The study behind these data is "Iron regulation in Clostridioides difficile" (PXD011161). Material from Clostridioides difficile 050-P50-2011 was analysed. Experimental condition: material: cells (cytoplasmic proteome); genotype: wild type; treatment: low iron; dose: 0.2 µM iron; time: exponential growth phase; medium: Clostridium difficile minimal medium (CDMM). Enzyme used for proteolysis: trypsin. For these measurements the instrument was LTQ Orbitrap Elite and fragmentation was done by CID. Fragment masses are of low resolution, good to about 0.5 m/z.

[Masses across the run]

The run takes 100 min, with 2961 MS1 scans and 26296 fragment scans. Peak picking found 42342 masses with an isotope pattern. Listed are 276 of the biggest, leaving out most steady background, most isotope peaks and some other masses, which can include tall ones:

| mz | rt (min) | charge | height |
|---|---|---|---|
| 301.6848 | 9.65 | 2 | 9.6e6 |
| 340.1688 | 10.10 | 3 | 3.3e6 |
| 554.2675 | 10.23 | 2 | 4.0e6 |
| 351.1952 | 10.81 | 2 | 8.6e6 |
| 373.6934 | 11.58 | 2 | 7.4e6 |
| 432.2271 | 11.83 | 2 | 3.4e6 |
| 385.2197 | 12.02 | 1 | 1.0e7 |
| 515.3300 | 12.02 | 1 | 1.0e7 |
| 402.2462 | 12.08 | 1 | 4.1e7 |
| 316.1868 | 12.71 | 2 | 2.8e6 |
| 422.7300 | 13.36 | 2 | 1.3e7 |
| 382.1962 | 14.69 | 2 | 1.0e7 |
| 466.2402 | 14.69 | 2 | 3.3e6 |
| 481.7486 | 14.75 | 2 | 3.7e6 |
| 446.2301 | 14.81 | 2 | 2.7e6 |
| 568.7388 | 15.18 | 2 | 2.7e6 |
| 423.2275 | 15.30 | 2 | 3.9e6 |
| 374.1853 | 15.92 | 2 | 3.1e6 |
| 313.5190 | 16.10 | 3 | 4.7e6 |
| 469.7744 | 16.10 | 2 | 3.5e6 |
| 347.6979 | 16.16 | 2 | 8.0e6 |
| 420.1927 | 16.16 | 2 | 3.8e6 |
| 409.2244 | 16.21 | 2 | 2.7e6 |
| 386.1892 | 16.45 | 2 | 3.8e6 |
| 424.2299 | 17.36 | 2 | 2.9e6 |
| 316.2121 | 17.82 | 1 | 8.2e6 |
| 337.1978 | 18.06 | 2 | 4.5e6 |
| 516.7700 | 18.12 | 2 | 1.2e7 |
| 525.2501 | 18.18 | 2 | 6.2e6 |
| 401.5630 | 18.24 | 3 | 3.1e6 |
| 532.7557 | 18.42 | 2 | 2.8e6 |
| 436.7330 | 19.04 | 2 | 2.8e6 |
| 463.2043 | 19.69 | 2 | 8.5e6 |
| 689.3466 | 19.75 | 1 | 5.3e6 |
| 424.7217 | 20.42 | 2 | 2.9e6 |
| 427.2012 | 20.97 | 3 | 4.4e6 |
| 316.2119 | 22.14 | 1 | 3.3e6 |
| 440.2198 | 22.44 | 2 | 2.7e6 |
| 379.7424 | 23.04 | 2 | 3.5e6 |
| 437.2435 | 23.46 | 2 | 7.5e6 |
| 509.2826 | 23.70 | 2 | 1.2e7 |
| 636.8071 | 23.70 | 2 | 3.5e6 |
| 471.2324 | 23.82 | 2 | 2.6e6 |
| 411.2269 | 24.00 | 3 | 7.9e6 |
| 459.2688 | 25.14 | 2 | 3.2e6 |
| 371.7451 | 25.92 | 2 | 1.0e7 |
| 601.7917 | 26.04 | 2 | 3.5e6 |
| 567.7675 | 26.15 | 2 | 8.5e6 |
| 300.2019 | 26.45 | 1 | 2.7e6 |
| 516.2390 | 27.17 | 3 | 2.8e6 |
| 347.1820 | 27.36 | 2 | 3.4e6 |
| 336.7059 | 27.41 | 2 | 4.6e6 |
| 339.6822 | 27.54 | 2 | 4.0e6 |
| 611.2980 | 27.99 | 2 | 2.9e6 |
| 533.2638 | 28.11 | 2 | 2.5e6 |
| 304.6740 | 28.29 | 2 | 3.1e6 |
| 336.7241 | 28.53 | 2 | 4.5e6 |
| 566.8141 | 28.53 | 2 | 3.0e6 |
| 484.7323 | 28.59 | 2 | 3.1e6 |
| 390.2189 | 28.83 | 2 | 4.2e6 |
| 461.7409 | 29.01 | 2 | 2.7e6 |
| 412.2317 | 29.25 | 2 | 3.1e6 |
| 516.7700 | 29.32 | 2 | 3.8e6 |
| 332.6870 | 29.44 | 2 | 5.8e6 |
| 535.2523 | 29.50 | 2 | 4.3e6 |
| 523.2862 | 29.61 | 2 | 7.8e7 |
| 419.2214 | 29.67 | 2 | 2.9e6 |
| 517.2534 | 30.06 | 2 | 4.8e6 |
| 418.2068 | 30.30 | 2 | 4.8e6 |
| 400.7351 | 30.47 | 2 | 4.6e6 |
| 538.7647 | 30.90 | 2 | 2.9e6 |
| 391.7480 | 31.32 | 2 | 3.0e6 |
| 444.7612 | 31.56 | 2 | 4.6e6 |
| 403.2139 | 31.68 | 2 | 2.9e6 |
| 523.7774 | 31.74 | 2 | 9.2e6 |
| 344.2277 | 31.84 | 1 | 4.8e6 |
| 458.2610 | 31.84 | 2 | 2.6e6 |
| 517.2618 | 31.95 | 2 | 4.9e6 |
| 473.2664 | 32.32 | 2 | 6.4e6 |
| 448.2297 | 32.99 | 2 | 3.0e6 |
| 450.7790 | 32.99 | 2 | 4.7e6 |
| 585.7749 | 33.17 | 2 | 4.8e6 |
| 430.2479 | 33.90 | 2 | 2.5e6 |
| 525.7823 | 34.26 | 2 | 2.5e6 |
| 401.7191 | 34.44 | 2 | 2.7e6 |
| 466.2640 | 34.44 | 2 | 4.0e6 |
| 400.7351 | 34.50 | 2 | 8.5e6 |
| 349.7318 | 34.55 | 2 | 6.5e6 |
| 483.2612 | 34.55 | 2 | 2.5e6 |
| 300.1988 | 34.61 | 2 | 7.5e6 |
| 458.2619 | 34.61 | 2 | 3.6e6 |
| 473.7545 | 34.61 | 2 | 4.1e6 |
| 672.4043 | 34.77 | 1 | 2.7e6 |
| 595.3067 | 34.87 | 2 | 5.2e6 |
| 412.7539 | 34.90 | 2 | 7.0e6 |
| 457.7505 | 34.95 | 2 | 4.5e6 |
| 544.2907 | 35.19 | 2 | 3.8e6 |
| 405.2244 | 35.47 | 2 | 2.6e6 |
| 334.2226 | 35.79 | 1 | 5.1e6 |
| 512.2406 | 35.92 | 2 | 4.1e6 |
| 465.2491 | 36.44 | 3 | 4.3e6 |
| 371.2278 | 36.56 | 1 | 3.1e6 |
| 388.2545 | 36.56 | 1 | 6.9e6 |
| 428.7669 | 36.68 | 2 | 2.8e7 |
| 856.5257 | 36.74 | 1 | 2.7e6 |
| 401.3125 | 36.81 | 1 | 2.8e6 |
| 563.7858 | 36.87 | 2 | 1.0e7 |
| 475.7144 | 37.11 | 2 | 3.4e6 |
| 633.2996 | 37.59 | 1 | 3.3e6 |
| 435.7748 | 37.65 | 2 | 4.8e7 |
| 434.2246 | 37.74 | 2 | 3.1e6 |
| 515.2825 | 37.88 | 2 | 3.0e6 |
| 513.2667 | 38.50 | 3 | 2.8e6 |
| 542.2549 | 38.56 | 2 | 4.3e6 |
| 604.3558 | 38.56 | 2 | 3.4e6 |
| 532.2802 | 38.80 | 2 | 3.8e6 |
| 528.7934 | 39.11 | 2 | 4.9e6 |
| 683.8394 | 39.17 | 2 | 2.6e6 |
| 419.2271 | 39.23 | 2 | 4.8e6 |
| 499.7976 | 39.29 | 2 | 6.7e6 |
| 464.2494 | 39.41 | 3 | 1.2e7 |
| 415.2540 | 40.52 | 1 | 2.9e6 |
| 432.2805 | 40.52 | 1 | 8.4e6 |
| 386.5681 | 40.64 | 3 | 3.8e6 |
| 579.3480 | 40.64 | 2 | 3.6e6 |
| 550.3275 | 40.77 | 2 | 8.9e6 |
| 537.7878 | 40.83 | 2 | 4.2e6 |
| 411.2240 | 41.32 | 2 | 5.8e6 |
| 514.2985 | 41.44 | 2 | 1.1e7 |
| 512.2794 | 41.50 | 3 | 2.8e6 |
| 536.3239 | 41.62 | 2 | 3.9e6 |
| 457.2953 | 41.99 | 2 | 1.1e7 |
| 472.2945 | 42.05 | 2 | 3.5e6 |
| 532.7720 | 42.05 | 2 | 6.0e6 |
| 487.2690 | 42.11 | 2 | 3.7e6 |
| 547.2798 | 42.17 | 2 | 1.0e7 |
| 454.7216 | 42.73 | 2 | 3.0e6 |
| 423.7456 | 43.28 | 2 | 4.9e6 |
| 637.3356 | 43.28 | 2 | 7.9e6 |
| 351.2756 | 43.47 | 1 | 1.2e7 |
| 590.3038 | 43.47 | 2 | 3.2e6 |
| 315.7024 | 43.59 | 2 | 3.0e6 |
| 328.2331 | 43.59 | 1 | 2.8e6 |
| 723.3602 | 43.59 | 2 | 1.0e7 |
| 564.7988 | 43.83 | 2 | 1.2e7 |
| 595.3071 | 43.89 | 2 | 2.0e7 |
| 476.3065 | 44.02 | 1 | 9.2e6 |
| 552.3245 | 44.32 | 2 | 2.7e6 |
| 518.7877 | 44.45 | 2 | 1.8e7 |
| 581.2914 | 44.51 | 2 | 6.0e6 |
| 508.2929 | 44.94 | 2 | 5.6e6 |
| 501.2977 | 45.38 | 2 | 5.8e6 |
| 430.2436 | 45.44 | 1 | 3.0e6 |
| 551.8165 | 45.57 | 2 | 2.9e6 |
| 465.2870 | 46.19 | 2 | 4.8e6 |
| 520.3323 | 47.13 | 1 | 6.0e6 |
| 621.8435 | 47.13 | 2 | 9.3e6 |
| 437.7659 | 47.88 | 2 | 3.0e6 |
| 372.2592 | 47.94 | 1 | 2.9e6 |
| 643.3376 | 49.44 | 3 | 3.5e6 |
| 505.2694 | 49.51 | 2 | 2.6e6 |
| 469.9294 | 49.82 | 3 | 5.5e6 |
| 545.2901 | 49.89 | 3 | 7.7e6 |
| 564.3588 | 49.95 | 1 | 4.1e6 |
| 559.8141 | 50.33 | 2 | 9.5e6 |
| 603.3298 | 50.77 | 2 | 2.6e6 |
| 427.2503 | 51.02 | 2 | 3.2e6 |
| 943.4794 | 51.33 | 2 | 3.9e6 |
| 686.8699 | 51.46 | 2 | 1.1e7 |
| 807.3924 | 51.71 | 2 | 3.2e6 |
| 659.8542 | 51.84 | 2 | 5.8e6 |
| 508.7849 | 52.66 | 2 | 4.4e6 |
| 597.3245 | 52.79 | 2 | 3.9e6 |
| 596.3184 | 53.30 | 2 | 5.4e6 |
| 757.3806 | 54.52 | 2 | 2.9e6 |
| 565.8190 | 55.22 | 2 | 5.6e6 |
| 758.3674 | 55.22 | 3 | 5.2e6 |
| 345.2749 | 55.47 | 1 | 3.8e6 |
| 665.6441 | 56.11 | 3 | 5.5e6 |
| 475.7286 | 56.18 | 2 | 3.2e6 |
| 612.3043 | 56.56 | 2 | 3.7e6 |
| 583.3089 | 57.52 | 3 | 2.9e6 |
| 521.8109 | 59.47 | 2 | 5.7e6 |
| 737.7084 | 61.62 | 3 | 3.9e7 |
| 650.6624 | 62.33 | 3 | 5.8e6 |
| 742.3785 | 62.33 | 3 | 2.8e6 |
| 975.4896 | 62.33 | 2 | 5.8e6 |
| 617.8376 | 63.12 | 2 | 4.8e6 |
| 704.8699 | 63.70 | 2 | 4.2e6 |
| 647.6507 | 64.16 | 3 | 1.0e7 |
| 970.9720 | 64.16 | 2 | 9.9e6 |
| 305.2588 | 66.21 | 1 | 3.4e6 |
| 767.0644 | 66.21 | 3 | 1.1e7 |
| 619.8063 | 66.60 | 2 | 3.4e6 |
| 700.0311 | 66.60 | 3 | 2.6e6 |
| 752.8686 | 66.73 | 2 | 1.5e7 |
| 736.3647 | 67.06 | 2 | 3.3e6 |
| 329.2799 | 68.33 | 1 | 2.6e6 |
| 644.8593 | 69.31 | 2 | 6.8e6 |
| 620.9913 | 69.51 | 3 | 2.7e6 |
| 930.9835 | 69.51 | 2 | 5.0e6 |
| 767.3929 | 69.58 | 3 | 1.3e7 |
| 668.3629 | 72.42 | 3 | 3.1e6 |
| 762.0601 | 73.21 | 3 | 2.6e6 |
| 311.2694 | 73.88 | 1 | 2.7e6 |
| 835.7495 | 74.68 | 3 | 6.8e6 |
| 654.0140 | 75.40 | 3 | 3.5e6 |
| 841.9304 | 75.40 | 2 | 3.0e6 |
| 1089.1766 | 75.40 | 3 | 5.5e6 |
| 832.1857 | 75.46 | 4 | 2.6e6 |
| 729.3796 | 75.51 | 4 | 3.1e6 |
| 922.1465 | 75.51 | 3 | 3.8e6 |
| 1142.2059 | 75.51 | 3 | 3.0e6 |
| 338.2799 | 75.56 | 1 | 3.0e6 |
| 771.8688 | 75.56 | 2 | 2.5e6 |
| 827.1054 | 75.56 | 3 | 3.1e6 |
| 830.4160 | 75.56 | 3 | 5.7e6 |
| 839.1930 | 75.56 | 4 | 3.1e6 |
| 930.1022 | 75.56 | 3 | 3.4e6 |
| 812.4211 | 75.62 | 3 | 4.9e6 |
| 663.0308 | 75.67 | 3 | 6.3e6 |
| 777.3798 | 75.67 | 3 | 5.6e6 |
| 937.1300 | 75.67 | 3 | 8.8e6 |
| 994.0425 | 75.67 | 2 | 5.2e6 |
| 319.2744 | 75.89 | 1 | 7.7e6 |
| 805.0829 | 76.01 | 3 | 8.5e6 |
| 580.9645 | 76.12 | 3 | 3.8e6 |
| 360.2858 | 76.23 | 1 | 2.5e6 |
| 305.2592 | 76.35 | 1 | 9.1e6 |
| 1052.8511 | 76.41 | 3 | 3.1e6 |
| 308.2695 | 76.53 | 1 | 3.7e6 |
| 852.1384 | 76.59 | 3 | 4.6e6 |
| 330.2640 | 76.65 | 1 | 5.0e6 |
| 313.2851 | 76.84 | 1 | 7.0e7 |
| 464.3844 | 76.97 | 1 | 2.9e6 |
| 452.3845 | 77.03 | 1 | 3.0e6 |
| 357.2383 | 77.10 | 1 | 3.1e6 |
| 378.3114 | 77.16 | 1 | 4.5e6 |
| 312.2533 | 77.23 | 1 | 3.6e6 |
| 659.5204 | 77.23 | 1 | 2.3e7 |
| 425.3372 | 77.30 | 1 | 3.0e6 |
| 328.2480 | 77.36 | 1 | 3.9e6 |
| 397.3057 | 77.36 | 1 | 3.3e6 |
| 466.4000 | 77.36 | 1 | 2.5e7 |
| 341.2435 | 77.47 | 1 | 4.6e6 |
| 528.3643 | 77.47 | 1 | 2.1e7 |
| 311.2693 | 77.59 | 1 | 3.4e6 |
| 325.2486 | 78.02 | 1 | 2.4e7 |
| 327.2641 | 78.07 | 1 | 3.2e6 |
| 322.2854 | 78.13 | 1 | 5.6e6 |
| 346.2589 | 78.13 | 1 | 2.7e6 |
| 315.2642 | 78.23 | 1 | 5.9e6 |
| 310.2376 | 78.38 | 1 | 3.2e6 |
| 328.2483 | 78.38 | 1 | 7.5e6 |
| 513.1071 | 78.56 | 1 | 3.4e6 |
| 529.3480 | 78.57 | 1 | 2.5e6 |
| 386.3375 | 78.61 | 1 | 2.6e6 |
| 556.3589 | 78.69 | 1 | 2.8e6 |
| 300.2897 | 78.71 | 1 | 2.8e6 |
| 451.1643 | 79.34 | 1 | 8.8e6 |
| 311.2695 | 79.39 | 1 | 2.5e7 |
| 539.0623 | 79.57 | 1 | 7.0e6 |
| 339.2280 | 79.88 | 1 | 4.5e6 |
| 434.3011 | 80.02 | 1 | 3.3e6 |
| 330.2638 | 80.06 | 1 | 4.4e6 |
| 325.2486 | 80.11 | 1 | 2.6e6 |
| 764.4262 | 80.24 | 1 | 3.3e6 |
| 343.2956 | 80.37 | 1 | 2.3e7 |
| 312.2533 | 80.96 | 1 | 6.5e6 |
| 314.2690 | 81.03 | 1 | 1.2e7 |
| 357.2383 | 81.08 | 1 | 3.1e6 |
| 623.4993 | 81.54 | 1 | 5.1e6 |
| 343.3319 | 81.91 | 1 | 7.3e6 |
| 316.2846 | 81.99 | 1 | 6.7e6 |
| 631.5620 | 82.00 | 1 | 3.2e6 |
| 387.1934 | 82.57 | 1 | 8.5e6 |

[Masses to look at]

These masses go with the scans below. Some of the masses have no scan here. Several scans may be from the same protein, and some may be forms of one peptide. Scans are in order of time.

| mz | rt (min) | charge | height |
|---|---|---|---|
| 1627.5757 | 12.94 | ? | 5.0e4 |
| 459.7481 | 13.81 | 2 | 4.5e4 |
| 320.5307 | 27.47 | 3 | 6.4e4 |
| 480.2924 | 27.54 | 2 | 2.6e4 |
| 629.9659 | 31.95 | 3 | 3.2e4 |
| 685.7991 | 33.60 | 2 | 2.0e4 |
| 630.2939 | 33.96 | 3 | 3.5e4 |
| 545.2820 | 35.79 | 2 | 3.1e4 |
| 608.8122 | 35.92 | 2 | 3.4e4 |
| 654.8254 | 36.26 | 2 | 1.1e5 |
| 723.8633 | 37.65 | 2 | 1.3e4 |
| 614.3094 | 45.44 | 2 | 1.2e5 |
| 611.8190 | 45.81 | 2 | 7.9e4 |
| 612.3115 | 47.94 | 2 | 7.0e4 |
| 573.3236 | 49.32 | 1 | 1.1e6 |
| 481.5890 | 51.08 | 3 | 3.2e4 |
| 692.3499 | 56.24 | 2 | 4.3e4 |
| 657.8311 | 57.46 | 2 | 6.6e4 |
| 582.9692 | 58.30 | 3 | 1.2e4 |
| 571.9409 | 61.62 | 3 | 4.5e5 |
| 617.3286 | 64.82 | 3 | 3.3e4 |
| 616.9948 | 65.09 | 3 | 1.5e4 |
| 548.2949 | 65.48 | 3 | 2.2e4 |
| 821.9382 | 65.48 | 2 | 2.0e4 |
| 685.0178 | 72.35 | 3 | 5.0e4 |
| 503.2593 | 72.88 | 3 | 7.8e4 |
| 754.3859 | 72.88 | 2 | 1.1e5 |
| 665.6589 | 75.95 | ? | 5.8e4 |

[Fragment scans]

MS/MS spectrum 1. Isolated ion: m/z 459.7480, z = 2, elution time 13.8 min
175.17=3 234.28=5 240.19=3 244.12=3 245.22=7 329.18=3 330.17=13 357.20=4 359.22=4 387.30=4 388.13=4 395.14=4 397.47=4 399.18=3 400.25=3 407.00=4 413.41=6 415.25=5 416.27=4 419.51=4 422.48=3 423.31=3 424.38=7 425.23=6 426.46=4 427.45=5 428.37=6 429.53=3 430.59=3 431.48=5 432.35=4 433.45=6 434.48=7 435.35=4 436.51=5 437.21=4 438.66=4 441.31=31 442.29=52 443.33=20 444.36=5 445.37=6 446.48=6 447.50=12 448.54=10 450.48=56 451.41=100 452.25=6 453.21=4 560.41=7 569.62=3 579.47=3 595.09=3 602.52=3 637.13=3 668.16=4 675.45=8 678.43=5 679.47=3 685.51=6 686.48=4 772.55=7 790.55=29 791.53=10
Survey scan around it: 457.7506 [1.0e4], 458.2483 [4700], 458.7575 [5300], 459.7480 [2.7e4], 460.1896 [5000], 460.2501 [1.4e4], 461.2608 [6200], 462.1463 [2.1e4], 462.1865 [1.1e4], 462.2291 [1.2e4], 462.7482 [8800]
Fragment ions:
234.28 → y2
447.50 → y4
560.41 → y5
675.45 → y6
790.55 → y7
359.22 → b3
685.51 → b6
450.48 → precursor-H2O^2
686.48 → b6 iso1
791.53 → y7 iso1
Proposed sequence: KDDINVSK (0.98)
From: Cell wall hydrolase (lytG_1, A0AB74R0U8)

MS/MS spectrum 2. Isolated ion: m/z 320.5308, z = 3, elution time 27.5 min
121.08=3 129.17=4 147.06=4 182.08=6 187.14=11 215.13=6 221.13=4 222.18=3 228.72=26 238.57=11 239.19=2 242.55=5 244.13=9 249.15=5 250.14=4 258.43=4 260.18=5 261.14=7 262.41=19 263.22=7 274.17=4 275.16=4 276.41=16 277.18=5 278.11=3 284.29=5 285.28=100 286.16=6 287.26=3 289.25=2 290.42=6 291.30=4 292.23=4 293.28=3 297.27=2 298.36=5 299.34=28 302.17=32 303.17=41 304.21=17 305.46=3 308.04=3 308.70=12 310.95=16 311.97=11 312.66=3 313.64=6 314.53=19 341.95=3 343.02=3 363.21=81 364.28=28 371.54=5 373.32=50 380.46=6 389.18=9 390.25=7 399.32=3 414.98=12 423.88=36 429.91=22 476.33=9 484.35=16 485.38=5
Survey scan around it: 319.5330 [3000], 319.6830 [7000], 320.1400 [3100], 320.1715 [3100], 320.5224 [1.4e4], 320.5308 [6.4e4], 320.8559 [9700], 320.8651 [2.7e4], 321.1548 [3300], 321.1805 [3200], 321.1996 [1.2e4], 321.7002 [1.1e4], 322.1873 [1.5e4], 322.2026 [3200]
Fragment ions:
147.06 → y1
276.41 → y2
363.21 → y3
476.33 → y4
238.57 → y4^2
423.88 → y7^2
484.35 → b4
299.34 → b5^2
364.28 → y3 iso1
485.38 → b4 iso1
Proposed sequence: IKEILSEK (0.99)
From: Multiprotein complex assembly protein (NCTC13307_01813, A0A381I8V2)

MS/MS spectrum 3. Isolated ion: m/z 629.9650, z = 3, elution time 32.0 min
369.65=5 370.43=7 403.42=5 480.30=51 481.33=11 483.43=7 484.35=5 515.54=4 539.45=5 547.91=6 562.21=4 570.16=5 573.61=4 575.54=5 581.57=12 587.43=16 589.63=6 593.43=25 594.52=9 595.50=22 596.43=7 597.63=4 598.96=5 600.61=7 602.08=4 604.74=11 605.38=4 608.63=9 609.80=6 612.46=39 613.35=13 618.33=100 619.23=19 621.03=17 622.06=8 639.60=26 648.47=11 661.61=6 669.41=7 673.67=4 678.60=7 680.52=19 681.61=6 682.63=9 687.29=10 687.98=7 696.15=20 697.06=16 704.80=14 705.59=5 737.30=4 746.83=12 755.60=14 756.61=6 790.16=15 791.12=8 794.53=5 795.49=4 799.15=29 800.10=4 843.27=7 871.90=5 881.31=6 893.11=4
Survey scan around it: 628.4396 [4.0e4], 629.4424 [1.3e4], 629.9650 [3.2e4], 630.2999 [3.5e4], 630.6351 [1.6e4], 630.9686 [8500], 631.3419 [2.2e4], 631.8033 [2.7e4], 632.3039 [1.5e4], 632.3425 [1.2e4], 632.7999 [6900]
Fragment ions:
593.43 → y5
680.52 → y6
483.43 → y9^2
669.41 → y12^2
755.60 → y14^2
799.15 → y15^2
604.74 → b12^2
648.47 → b13^2
480.30 → y4 or b5
696.15 → b14-H2O^2 or y13-H2O^2
704.80 → b14^2 or y13^2
594.52 → y5 iso1
681.61 → y6 iso1
Proposed sequence: AGYSTAKDENGNSIYAAR (0.99)
From: Cell wall hydrolase (lytG_1, A0AB74R0U8)

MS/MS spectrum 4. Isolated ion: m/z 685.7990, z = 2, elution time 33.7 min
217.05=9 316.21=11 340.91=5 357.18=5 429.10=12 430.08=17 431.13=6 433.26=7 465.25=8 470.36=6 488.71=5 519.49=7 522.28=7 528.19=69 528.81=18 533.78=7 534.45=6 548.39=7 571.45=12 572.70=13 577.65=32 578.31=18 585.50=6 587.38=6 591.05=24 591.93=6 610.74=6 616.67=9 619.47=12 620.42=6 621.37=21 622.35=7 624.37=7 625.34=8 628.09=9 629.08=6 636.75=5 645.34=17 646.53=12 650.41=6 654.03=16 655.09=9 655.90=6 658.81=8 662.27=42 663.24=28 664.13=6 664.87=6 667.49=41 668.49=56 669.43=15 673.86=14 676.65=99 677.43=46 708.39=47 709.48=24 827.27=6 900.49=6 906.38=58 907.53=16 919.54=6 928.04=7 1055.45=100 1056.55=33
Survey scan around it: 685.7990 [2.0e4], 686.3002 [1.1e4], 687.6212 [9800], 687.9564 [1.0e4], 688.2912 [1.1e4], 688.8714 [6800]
Fragment ions:
625.34 → y5
1055.45 → y9
577.65 → y10^2
217.05 → b2
316.21 → b3
528.19 → b5
676.65 → precursor-H2O^2
1056.55 → y9 iso1
Proposed sequence: SEVPDSMYNNSK (0.80)
From: Multiprotein complex assembly protein (NCTC13307_01813, A0A381I8V2), if the peptide is right

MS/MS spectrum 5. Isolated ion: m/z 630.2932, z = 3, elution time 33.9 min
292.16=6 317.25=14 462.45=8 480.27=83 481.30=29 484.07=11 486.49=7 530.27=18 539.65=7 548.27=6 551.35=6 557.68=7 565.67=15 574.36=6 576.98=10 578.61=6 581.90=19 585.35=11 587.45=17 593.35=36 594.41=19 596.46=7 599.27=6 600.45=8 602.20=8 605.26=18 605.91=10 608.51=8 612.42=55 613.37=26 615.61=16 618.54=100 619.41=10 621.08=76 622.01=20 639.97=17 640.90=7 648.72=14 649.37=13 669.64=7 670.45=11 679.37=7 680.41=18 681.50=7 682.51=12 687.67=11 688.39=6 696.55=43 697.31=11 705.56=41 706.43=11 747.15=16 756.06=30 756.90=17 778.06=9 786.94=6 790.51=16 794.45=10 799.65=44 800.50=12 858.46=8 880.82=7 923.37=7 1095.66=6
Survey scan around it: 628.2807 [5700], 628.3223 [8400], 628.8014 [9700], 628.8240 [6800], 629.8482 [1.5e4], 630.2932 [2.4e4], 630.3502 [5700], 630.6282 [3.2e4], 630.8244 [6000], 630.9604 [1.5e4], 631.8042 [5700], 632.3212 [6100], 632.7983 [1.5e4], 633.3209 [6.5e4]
Relative to scan 3, the neutral mass is about 0.98 Da heavier. Shared peaks include scan 3's b13^2, y5, y6 and y14^2.
Fragment ions:
317.25 → y3
593.35 → y5
680.41 → y6
484.07 → y9^2
756.06 → y14^2
799.65 → y15^2
880.82 → y16^2
292.16 → b3
551.35 → b6
679.37 → b7
923.37 → b9
605.26 → b12^2
648.72 → b13^2
786.94 → b15^2
790.51 → y15-H2O^2
639.97 → b13-H2O^2
778.06 → b15-H2O^2
480.27 → y4 or b5
696.55 → b14-H2O^2 or y13-H2O^2
705.56 → y13^2 or b14^2
794.45 → y7 or b8
681.50 → y6 iso1
Proposed sequence: AGYSTAKDEN(+0.98)GNSIYAAR (0.90); or AGYSTAKDENGN(+0.98)SIYAAR (0.05)
The peaks do not settle the modification site.
From: Cell wall hydrolase (lytG_1, A0AB74R0U8)

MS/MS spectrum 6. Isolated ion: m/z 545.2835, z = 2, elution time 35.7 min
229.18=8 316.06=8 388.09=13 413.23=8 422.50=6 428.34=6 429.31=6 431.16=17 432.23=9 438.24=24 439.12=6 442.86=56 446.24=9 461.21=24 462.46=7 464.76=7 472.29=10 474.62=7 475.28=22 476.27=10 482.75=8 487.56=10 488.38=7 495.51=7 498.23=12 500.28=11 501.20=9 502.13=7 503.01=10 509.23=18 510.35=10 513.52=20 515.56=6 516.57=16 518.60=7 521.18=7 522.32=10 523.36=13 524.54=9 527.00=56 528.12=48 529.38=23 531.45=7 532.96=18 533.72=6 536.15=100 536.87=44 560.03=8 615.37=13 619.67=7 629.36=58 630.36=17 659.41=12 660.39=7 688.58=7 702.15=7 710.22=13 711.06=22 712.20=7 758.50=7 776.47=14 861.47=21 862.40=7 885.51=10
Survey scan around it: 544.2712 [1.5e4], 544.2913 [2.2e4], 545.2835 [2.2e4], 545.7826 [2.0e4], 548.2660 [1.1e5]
Fragment ions:
475.28 → y4
659.41 → y6
861.47 → y8
229.18 → b2
316.06 → b3
431.16 → b4
615.37 → b6
413.23 → b4-H2O
536.15 → precursor-H2O^2
862.40 → y8 iso1
Proposed sequence: LDSDLASVNR (0.90)
From: Protein of uncharacterized function (DUF3186) (SAMEA1402366_00493, A0AB74QZC5)

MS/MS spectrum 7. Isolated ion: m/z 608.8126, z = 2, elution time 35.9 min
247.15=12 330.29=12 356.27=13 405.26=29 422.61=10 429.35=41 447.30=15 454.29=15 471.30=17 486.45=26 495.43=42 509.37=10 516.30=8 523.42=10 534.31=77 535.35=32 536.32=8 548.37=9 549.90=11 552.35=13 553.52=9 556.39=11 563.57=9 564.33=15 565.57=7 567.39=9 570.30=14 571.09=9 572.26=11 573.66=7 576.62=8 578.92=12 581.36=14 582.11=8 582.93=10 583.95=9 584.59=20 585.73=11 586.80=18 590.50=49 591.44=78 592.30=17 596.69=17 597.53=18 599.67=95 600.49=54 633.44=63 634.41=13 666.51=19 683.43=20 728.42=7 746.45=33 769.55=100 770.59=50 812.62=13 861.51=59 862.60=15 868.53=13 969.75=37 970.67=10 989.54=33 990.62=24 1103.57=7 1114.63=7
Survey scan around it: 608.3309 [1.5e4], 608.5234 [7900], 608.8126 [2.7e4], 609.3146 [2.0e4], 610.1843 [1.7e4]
Fragment ions:
405.26 → y3
534.31 → y4
633.44 → y5
746.45 → y6
861.51 → y7
989.54 → y8
495.43 → y8^2
1103.57 → y9
552.35 → y9^2
356.27 → b3
471.30 → b4
683.43 → b6
812.62 → b7
516.30 → y4-H2O
728.42 → y6-H2O
454.29 → b4-NH3
567.39 → b5-NH3
556.39 → a5
599.67 → precursor-H2O^2
535.35 → y4 iso1
634.41 → y5 iso1
862.60 → y7 iso1
990.62 → y8 iso1
Proposed sequence: LNQDLVETER (0.99)
From: Formate acetyltransferase (Pyruvate formate-lyase) (pflD_2, A0AB74R6P6)

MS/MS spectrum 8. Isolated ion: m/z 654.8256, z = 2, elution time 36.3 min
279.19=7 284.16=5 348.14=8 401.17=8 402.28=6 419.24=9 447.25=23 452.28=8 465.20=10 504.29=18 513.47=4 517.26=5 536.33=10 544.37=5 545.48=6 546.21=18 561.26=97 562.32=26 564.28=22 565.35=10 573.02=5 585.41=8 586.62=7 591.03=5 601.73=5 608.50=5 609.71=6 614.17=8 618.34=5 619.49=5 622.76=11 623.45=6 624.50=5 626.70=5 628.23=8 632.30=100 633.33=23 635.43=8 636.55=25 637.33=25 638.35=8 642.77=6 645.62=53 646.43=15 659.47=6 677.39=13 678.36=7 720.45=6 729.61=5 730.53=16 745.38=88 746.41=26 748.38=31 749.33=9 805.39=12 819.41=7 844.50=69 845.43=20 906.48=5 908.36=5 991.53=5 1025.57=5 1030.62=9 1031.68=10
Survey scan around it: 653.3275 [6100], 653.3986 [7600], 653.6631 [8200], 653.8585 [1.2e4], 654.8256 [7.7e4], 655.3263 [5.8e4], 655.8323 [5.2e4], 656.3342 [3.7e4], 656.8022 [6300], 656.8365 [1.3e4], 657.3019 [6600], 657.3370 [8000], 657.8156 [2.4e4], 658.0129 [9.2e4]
Fragment ions:
447.25 → y4
504.29 → y5
561.26 → y6
632.30 → y7
745.38 → y8
844.50 → y9
1030.62 → y11
279.19 → b2
465.20 → b4
564.28 → b5
677.39 → b6
748.38 → b7
805.39 → b8
348.14 → b3-H2O
546.21 → b5-H2O
659.47 → b6-H2O
536.33 → a5
720.45 → a7
645.62 → precursor-H2O^2
562.32 → y6 iso1
565.35 → b5 iso1
633.33 → y7 iso1
678.36 → b6 iso1
746.41 → y8 iso1
749.33 → b7 iso1
845.43 → y9 iso1
Proposed sequence: YDSVVIAGGNDAK (0.99)
From: Protein of uncharacterized function (DUF3186) (SAMEA1402366_00493, A0AB74QZC5)

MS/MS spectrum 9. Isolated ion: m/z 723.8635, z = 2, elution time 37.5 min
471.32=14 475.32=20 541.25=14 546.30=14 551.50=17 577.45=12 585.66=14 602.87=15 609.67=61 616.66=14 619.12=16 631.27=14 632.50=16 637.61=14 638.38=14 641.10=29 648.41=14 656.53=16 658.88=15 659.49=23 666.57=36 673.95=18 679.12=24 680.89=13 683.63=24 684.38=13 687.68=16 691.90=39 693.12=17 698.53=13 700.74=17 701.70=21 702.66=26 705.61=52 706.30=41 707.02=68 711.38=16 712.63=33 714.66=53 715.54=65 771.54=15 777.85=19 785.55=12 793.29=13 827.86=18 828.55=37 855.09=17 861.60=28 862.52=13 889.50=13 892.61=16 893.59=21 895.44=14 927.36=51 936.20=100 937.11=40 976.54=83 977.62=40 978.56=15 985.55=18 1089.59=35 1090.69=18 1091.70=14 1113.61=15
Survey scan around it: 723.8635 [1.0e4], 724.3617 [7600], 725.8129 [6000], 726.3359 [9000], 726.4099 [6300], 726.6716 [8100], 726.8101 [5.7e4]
Relative to scan 6, the neutral mass is about 357.16 Da heavier. Shared peaks include scan 6's y4, y6 and y8.
Fragment ions:
475.32 → y4
546.30 → y5
659.49 → y6
861.60 → y8
976.54 → y9
1089.59 → y10
609.67 → y11^2
471.32 → b4
714.66 → precursor-H2O^2
862.52 → y8 iso1
977.62 → y9 iso1
1090.69 → y10 iso1
Proposed sequence: NDKLDSDLASVNR (0.99)
From: Protein of uncharacterized function (DUF3186) (SAMEA1402366_00493, A0AB74QZC5)

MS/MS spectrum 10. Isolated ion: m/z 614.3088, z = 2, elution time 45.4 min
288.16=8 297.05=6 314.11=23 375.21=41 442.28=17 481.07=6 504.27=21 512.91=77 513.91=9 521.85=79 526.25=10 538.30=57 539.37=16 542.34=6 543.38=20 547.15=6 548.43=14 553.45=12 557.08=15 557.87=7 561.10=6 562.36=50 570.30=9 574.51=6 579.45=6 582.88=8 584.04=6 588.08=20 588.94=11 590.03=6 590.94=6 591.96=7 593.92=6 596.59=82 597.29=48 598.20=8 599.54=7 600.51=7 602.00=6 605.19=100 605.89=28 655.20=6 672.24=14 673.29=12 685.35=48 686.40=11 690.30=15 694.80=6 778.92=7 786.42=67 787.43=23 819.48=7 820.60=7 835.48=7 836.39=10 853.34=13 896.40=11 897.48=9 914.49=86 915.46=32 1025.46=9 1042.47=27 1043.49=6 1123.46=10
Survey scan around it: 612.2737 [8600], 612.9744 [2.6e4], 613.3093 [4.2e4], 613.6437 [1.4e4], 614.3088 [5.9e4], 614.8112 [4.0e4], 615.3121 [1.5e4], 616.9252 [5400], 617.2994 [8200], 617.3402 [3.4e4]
Fragment ions:
288.16 → y2
375.21 → y3
538.30 → y4
685.35 → y5
786.42 → y6
914.49 → y7
1042.47 → y8
521.85 → y8^2
314.11 → b3
442.28 → b4
543.38 → b5
690.30 → b6
853.34 → b7
896.40 → y7-H2O
548.43 → y9-H2O^2
297.05 → b3-NH3
526.25 → b5-NH3
672.24 → b6-H2O
835.48 → b7-H2O
836.39 → b7-NH3
1025.46 → y8-NH3 or a9
605.19 → precursor-H2O^2
539.37 → y4 iso1
686.40 → y5 iso1
787.43 → y6 iso1
915.46 → y7 iso1
1043.49 → y8 iso1
Proposed sequence: NAQQTFYSLR (0.99)
From: Multiprotein complex assembly protein (NCTC13307_01813, A0A381I8V2)

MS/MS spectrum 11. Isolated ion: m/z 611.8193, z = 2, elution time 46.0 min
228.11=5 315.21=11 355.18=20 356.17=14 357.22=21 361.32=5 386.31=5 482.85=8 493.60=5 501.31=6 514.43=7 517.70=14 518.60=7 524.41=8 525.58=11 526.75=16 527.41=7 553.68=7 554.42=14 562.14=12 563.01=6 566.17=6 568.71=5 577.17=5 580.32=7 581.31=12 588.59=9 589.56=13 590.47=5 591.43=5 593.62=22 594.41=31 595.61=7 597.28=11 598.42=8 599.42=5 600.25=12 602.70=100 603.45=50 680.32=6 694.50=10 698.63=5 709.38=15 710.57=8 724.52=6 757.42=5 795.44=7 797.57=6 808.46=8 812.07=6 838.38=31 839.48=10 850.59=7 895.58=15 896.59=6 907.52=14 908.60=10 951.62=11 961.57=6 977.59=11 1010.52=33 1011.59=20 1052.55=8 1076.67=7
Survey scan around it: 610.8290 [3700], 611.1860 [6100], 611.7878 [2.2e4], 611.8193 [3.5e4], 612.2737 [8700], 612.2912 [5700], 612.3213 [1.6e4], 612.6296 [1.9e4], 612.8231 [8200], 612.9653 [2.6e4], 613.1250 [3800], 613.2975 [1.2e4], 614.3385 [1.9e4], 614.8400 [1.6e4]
Fragment ions:
361.32 → y3
524.41 → y4
694.50 → y6
808.46 → y7
895.58 → y8
1010.52 → y9
977.59 → b9
1076.67 → b10
501.31 → a5
602.70 → precursor-H2O^2
896.59 → y8 iso1
1011.59 → y9 iso1
Proposed sequence: VLDSNGLYDVK (0.99)
From: Metal-dependent peptidase (KRM00_003085, A0A170Y0P9)

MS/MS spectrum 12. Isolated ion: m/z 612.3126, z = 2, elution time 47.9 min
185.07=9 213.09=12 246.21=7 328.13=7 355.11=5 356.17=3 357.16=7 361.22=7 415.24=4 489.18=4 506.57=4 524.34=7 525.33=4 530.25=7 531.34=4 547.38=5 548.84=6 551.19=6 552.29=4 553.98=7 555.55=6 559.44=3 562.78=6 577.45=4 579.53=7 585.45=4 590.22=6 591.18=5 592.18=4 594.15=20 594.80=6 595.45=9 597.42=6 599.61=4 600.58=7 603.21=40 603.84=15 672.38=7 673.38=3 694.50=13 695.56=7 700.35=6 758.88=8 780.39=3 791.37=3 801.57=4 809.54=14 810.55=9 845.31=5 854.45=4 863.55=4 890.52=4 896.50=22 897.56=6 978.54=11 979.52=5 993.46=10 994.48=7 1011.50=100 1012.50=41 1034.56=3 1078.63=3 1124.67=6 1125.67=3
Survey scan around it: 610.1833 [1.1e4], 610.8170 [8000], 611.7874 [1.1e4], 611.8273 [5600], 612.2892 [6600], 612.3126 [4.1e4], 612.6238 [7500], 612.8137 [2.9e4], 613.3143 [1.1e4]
Against scan 11, the neutral mass is about 0.99 Da heavier. Shared peaks include that scan's y3, y4 and y6.
Fragment ions:
246.21 → y2
361.22 → y3
524.34 → y4
694.50 → y6
809.54 → y7
896.50 → y8
1011.50 → y9
1124.67 → y10
562.78 → y10^2
213.09 → b2
328.13 → b3
415.24 → b4
530.25 → b5
700.35 → b7
863.55 → b8
978.54 → b9
791.37 → y7-H2O
993.46 → y9-H2O
185.07 → a2
672.38 → a7
603.21 → precursor-H2O^2
695.56 → y6 iso1
810.55 → y7 iso1
897.56 → y8 iso1
979.52 → b9 iso1
1012.50 → y9 iso1
1125.67 → y10 iso1
Proposed sequence: VLDSN(+0.98)GLYDVK (0.99)
From: Metal-dependent peptidase (KRM00_003085, A0A170Y0P9)

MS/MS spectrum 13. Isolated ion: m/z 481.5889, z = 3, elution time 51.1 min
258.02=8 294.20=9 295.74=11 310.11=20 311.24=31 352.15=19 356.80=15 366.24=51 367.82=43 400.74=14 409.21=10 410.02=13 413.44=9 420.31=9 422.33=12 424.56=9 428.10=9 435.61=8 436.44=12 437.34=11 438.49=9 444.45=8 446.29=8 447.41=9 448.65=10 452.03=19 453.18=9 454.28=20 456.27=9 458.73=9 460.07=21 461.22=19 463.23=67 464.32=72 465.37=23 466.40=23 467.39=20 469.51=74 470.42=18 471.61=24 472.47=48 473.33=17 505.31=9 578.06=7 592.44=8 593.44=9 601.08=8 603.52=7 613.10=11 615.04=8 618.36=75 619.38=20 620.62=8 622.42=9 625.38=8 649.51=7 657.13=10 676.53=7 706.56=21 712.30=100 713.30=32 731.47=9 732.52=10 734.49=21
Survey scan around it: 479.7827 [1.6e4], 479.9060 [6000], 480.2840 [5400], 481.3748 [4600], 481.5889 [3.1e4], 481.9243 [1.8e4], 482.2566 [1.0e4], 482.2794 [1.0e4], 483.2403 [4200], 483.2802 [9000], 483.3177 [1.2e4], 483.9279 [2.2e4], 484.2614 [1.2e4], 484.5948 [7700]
Fragment ions:
294.20 → y2
409.21 → y3
625.38 → y5
712.30 → y6
356.80 → y6^2
413.44 → y7^2
469.51 → y8^2
505.31 → b4
618.36 → b5
731.47 → b6
366.24 → b6^2
410.02 → b7^2
444.45 → b8-H2O^2
619.38 → b5 iso1
713.30 → y6 iso1
Proposed sequence: KYVNLISSEDFK (0.99)
From: Multiprotein complex assembly protein (NCTC13307_01813, A0A381I8V2)

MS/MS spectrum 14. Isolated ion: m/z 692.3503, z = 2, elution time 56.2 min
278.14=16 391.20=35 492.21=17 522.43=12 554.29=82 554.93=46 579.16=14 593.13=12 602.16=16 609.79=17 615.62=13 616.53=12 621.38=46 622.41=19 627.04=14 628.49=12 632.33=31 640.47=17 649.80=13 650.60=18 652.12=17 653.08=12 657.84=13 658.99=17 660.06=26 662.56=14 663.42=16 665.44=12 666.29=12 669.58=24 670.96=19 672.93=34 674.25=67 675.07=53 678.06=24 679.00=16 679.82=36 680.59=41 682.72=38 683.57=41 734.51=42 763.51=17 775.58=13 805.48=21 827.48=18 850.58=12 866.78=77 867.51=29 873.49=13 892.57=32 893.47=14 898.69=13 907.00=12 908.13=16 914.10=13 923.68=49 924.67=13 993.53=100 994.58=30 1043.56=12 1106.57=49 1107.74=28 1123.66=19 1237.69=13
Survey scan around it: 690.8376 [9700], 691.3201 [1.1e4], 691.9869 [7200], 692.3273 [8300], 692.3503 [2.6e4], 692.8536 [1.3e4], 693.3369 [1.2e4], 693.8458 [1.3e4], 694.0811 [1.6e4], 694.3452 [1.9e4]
Fragment ions:
621.38 → y5
734.51 → y6
805.48 → y7
892.57 → y8
993.53 → y9
1106.57 → y10
554.29 → y10^2
278.14 → b2
391.20 → b3
492.21 → b4
763.51 → b7
1123.66 → b10
1237.69 → b11
632.33 → b6-H2O
683.57 → precursor-H2O^2
622.41 → y5 iso1
893.47 → y8 iso1
994.58 → y9 iso1
1107.74 → y10 iso1
Proposed sequence: NYITSAINM(+15.99)VNK (0.99)
From: Multiprotein complex assembly protein (NCTC13307_01813, A0A381I8V2)

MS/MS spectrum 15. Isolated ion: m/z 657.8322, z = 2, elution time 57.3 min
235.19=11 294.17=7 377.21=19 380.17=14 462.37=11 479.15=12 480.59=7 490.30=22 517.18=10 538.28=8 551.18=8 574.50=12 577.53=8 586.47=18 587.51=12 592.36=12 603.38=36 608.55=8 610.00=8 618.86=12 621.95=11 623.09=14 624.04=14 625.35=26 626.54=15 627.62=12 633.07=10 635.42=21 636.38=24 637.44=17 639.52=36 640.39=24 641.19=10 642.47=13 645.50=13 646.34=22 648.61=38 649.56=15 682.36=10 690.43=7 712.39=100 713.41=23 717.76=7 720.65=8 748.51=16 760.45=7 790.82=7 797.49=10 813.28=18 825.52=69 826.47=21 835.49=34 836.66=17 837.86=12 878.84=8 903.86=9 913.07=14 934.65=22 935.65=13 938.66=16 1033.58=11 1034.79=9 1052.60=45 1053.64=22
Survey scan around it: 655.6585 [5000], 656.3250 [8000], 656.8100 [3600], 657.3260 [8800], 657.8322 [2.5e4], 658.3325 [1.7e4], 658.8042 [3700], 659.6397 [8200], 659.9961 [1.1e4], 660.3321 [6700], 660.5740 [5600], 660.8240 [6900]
Against scan 13, this peptide measures about 128.10 Da lighter. Recurring here: that scan's y2, y5 and y6. Moved by the same mass: scan 13's b4 to 377.21 (b3 here), b5 to 490.30 (b4 here), b6 to 603.38 (b5 here).
Fragment ions:
294.17 → y2
538.28 → y4
625.35 → y5
712.39 → y6
825.52 → y7
938.66 → y8
1052.60 → y9
377.21 → b3
490.30 → b4
603.38 → b5
690.43 → b6
586.47 → b5-NH3
760.45 → b7-NH3
235.19 → a2
462.37 → a4
648.61 → precursor-H2O^2
713.41 → y6 iso1
826.47 → y7 iso1
1053.64 → y9 iso1
Proposed sequence: YVNLISSEDFK (0.99)
From: Multiprotein complex assembly protein (NCTC13307_01813, A0A381I8V2)

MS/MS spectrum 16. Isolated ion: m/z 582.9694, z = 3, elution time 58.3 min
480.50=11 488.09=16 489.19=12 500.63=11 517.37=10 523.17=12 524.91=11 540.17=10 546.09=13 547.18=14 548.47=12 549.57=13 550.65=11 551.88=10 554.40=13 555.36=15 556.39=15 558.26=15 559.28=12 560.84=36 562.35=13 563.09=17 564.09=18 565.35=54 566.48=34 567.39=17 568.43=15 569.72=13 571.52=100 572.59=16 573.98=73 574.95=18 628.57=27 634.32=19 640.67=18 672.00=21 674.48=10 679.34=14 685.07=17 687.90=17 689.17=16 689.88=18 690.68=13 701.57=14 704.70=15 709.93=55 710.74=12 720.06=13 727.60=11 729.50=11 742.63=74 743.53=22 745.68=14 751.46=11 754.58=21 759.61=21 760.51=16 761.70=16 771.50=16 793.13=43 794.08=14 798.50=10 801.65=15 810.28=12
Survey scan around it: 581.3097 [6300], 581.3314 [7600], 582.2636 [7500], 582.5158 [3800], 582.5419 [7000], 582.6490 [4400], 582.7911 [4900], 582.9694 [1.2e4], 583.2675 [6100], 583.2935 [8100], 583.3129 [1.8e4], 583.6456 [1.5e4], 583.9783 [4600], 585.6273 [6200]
Fragment ions: no ion series assigned
Proposed sequence: unknown

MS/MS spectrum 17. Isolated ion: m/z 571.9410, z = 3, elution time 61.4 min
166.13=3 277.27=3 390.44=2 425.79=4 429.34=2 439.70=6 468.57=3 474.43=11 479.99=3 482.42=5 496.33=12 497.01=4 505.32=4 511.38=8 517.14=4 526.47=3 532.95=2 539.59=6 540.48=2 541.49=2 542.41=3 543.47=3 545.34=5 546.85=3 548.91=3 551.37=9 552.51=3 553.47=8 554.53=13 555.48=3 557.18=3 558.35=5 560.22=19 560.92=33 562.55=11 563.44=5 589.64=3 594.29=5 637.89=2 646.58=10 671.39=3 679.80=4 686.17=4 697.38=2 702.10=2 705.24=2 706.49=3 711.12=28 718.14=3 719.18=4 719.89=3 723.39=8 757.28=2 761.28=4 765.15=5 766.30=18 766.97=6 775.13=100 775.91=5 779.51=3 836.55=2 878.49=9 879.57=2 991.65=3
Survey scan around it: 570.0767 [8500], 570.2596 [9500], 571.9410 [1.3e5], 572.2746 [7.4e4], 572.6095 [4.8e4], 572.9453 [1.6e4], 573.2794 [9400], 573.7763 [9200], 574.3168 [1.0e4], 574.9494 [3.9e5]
Fragment ions: no ion series assigned
Proposed sequence: not identified

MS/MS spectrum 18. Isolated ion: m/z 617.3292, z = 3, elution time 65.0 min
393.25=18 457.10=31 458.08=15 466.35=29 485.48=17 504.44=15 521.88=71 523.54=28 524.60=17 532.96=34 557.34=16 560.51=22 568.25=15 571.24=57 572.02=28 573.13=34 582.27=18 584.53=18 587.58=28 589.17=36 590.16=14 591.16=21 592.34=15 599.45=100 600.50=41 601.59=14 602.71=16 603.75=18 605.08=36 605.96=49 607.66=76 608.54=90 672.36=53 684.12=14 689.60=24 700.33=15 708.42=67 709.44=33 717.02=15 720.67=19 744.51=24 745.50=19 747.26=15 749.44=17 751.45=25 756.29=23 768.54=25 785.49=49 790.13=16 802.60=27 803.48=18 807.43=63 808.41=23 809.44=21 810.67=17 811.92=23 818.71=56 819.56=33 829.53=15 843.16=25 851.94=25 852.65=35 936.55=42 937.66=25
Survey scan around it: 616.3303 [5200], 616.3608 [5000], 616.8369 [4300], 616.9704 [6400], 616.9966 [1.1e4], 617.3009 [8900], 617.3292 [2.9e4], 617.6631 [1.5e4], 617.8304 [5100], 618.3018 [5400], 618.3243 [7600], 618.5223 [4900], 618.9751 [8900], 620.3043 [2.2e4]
Fragment ions:
393.25 → y3
708.42 → y6
807.43 → y7
936.55 → y8
532.96 → y9^2
589.17 → y10^2
818.71 → y14^2
785.49 → b7
521.88 → b9^2
571.24 → b10^2
802.60 → b14^2
851.94 → b15^2
672.36 → b6 or b12^2
709.44 → y6 iso1
808.41 → y7 iso1
937.66 → y8 iso1
Proposed sequence: NVKDSQIQEVSDLFVK at M+1 (0.99)
From: Cell wall hydrolase (lytG_1, A0AB74R0U8)

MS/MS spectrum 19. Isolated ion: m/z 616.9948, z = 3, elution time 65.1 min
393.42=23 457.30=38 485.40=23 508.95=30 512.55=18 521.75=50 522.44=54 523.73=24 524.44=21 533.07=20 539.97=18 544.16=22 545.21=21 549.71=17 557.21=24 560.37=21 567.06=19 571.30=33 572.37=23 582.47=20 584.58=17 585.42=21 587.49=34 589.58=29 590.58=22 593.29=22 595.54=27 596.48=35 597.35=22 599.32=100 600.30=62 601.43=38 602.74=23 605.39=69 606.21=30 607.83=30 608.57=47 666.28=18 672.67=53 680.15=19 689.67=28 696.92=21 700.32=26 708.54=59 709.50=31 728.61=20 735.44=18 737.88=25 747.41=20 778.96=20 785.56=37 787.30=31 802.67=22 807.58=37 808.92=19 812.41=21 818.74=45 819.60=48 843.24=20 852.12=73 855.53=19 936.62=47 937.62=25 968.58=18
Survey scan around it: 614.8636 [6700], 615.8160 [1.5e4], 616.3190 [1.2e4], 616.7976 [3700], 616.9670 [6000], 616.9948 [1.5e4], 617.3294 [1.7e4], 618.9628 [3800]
Fragment ions:
708.54 → y6
807.58 → y7
936.62 → y8
533.07 → y9^2
589.58 → y10^2
696.92 → y12^2
818.74 → y14^2
785.56 → b7
521.75 → b9^2
571.30 → b10^2
672.67 → b12^2
802.67 → b14^2
852.12 → b15^2
393.42 → y3 or b7^2
457.30 → b4 or b8^2
709.50 → y6 iso1
937.62 → y8 iso1
Proposed sequence: NVKDSQIQEVSDLFVK (0.99)
From: Cell wall hydrolase (lytG_1, A0AB74R0U8)

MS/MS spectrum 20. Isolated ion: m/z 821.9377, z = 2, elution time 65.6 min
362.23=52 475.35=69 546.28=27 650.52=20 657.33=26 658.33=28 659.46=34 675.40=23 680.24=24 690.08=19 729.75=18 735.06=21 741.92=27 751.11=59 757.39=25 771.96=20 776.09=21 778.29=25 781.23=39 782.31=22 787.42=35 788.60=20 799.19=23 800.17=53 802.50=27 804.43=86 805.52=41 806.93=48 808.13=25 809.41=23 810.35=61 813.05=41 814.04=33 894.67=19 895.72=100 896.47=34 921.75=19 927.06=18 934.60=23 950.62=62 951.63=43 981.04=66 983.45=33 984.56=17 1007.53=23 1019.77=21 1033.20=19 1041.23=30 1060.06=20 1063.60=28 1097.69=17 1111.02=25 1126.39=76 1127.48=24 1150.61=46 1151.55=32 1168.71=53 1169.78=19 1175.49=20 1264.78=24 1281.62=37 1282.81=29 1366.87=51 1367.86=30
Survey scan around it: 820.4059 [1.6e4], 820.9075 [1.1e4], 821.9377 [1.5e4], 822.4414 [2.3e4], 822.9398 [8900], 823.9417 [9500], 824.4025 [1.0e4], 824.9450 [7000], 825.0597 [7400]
Fragment ions:
362.23 → y3
475.35 → y4
546.28 → y5
659.46 → y6
787.42 → y7
950.62 → y8
1063.60 → y9
1150.61 → y10
1366.87 → y12
1097.69 → b9
1168.71 → b10
1281.62 → b11
675.40 → b6-H2O
1264.78 → b11-NH3
813.05 → precursor-H2O^2
788.60 → y7 iso1
951.63 → y8 iso1
1151.55 → y10 iso1
1169.78 → b10 iso1
1282.81 → b11 iso1
1367.86 → y12 iso1
Proposed sequence: YISESIYQLAITNK (0.99)
From: Multiprotein complex assembly protein (NCTC13307_01813, A0A381I8V2)

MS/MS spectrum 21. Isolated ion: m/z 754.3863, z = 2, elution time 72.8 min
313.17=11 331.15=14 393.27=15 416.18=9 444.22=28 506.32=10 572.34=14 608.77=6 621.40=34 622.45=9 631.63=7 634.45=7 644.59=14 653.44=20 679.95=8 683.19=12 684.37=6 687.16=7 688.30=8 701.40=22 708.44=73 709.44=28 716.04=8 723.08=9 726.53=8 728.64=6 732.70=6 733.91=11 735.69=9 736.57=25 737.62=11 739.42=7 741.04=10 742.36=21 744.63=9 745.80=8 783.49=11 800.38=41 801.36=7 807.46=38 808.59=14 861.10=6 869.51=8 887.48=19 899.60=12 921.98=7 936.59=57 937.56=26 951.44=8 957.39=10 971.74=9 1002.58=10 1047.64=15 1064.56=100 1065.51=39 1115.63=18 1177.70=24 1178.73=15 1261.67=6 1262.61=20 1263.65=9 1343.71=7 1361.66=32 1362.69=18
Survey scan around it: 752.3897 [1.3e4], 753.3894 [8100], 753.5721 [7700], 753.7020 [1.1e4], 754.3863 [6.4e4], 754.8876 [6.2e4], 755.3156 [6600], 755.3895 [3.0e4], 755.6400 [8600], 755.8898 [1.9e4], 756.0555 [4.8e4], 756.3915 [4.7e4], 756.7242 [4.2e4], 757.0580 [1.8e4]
Against scan 19, the neutral mass is about 341.20 Da lighter. Shared peaks include that scan's y6, y7 and y8. Moved by the same mass: scan 19's b7 to 444.22 (b4 here).
Fragment ions:
393.27 → y3
506.32 → y4
621.40 → y5
708.44 → y6
807.46 → y7
936.59 → y8
1064.56 → y9
1177.70 → y10
653.44 → y11^2
331.15 → b3
444.22 → b4
572.34 → b5
701.40 → b6
800.38 → b7
887.48 → b8
1002.58 → b9
1115.63 → b10
1262.61 → b11
1361.66 → b12
313.17 → b3-H2O
869.51 → b8-H2O
1343.71 → b12-H2O
416.18 → a4
622.45 → y5 iso1
709.44 → y6 iso1
801.36 → b7 iso1
808.59 → y7 iso1
937.56 → y8 iso1
1065.51 → y9 iso1
1178.73 → y10 iso1
1263.65 → b11 iso1
1362.69 → b12 iso1
Proposed sequence: DSQIQEVSDLFVK (0.99)
From: Cell wall hydrolase (lytG_1, A0AB74R0U8)

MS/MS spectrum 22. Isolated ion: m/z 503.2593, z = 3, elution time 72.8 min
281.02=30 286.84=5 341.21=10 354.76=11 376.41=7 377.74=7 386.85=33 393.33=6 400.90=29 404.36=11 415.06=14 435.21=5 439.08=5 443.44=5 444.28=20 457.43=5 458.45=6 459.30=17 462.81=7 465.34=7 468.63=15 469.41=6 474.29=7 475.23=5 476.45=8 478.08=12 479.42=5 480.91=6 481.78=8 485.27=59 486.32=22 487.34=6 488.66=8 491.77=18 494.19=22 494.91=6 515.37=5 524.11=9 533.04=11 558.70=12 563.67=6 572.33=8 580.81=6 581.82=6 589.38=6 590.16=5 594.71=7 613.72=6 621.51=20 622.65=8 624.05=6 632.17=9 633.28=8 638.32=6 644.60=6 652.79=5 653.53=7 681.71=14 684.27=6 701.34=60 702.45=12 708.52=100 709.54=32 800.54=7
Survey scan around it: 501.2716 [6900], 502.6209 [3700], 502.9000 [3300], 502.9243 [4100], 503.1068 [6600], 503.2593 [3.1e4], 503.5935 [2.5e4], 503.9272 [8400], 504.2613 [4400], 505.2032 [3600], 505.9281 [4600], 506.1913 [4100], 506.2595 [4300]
Same neutral mass as scan 21, at another charge and at about the same time. Recurring here: scan 21's b5, b6, b7, y3, y5, y6 and y11^2.
Fragment ions:
393.33 → y3
621.51 → y5
708.52 → y6
354.76 → y6^2
404.36 → y7^2
533.04 → y9^2
589.38 → y10^2
653.53 → y11^2
572.33 → b5
701.34 → b6
800.54 → b7
400.90 → b7^2
558.70 → b10^2
632.17 → b11^2
681.71 → b12^2
444.28 → b4 or b8^2
622.65 → y5 iso1
702.45 → b6 iso1
709.54 → y6 iso1
Proposed sequence: DSQIQEVSDLFVK (0.99)
From: Cell wall hydrolase (lytG_1, A0AB74R0U8)

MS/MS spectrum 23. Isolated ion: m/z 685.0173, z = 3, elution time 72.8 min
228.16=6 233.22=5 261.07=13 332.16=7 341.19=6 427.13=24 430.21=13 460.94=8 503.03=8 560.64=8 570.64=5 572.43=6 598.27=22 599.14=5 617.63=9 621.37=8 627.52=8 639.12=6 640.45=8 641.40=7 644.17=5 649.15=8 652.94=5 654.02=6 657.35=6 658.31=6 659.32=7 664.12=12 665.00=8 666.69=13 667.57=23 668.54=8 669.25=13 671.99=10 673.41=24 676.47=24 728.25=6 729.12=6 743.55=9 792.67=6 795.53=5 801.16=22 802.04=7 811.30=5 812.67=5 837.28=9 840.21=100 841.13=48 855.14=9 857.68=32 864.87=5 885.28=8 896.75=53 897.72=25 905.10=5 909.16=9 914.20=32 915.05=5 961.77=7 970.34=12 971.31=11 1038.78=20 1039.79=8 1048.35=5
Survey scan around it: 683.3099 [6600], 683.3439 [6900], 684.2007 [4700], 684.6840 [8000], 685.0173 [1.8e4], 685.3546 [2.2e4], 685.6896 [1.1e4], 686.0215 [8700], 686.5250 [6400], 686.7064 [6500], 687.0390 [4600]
Fragment ions: no ion series assigned
Proposed sequence: no reliable match

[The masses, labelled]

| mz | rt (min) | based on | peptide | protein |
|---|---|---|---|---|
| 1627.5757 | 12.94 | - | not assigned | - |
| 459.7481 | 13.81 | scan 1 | KDDINVSK | Cell wall hydrolase (A0AB74R0U8) |
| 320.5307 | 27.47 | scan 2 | IKEILSEK | Multiprotein complex assembly protein (A0A381I8V2) |
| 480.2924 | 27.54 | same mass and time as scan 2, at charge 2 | IKEILSEK | Multiprotein complex assembly protein (A0A381I8V2) |
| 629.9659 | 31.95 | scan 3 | AGYSTAKDENGNSIYAAR | Cell wall hydrolase (A0AB74R0U8) |
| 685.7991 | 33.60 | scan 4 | SEVPDSMYNNSK (uncertain) | Multiprotein complex assembly protein (A0A381I8V2), if the peptide is right |
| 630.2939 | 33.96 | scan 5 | AGYSTAKDEN(+0.98)GNSIYAAR (site uncertain) | Cell wall hydrolase (A0AB74R0U8) |
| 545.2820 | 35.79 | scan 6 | LDSDLASVNR | Protein of uncharacterized function (DUF3186) (A0AB74QZC5) |
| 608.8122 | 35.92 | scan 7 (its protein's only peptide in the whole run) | LNQDLVETER | Formate acetyltransferase (Pyruvate formate-lyase) (A0AB74R6P6) (rests on one peptide) |
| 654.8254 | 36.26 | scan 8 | YDSVVIAGGNDAK | Protein of uncharacterized function (DUF3186) (A0AB74QZC5) |
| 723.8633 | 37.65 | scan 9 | NDKLDSDLASVNR | Protein of uncharacterized function (DUF3186) (A0AB74QZC5) |
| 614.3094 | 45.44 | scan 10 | NAQQTFYSLR | Multiprotein complex assembly protein (A0A381I8V2) |
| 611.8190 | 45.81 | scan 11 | VLDSNGLYDVK | Metal-dependent peptidase (A0A170Y0P9) |
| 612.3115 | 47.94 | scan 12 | VLDSN(+0.98)GLYDVK | Metal-dependent peptidase (A0A170Y0P9) |
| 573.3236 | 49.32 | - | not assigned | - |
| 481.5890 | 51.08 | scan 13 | KYVNLISSEDFK | Multiprotein complex assembly protein (A0A381I8V2) |
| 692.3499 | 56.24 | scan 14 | NYITSAINM(+15.99)VNK | Multiprotein complex assembly protein (A0A381I8V2) |
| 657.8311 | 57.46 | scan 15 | YVNLISSEDFK | Multiprotein complex assembly protein (A0A381I8V2) |
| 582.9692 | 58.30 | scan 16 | not assigned | - |
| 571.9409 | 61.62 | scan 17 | not assigned | - |
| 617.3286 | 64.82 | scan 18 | NVKDSQIQEVSDLFVK at M+1 | Cell wall hydrolase (A0AB74R0U8) |
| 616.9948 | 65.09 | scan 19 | NVKDSQIQEVSDLFVK | Cell wall hydrolase (A0AB74R0U8) |
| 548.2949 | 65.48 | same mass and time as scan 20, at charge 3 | YISESIYQLAITNK | Multiprotein complex assembly protein (A0A381I8V2) |
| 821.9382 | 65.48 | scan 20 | YISESIYQLAITNK | Multiprotein complex assembly protein (A0A381I8V2) |
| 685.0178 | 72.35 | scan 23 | not assigned | - |
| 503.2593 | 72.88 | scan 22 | DSQIQEVSDLFVK | Cell wall hydrolase (A0AB74R0U8) |
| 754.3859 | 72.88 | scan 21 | DSQIQEVSDLFVK | Cell wall hydrolase (A0AB74R0U8) |
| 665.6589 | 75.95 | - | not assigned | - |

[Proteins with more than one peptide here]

- Scans 1, 3, 5, 18, 19, 21 and 22: 4 peptides of Cell wall hydrolase (lytG_1, A0AB74R0U8). These scans cover residues 31-38, 72-87 and 259-276 of its 297 residues.
- Scans 2, 10, 13, 14, 15 and 20: 6 peptides of Multiprotein complex assembly protein (NCTC13307_01813, A0A381I8V2). These scans cover residues 100-111, 157-168, 380-393, 438-447 and 460-467 of its 467 residues. Scan 4 may belong here too.
- Scans 6, 8 and 9: 3 peptides of Protein of uncharacterized function (DUF3186) (SAMEA1402366_00493, A0AB74QZC5). These scans cover residues 57-69 and 192-204 of its 291 residues.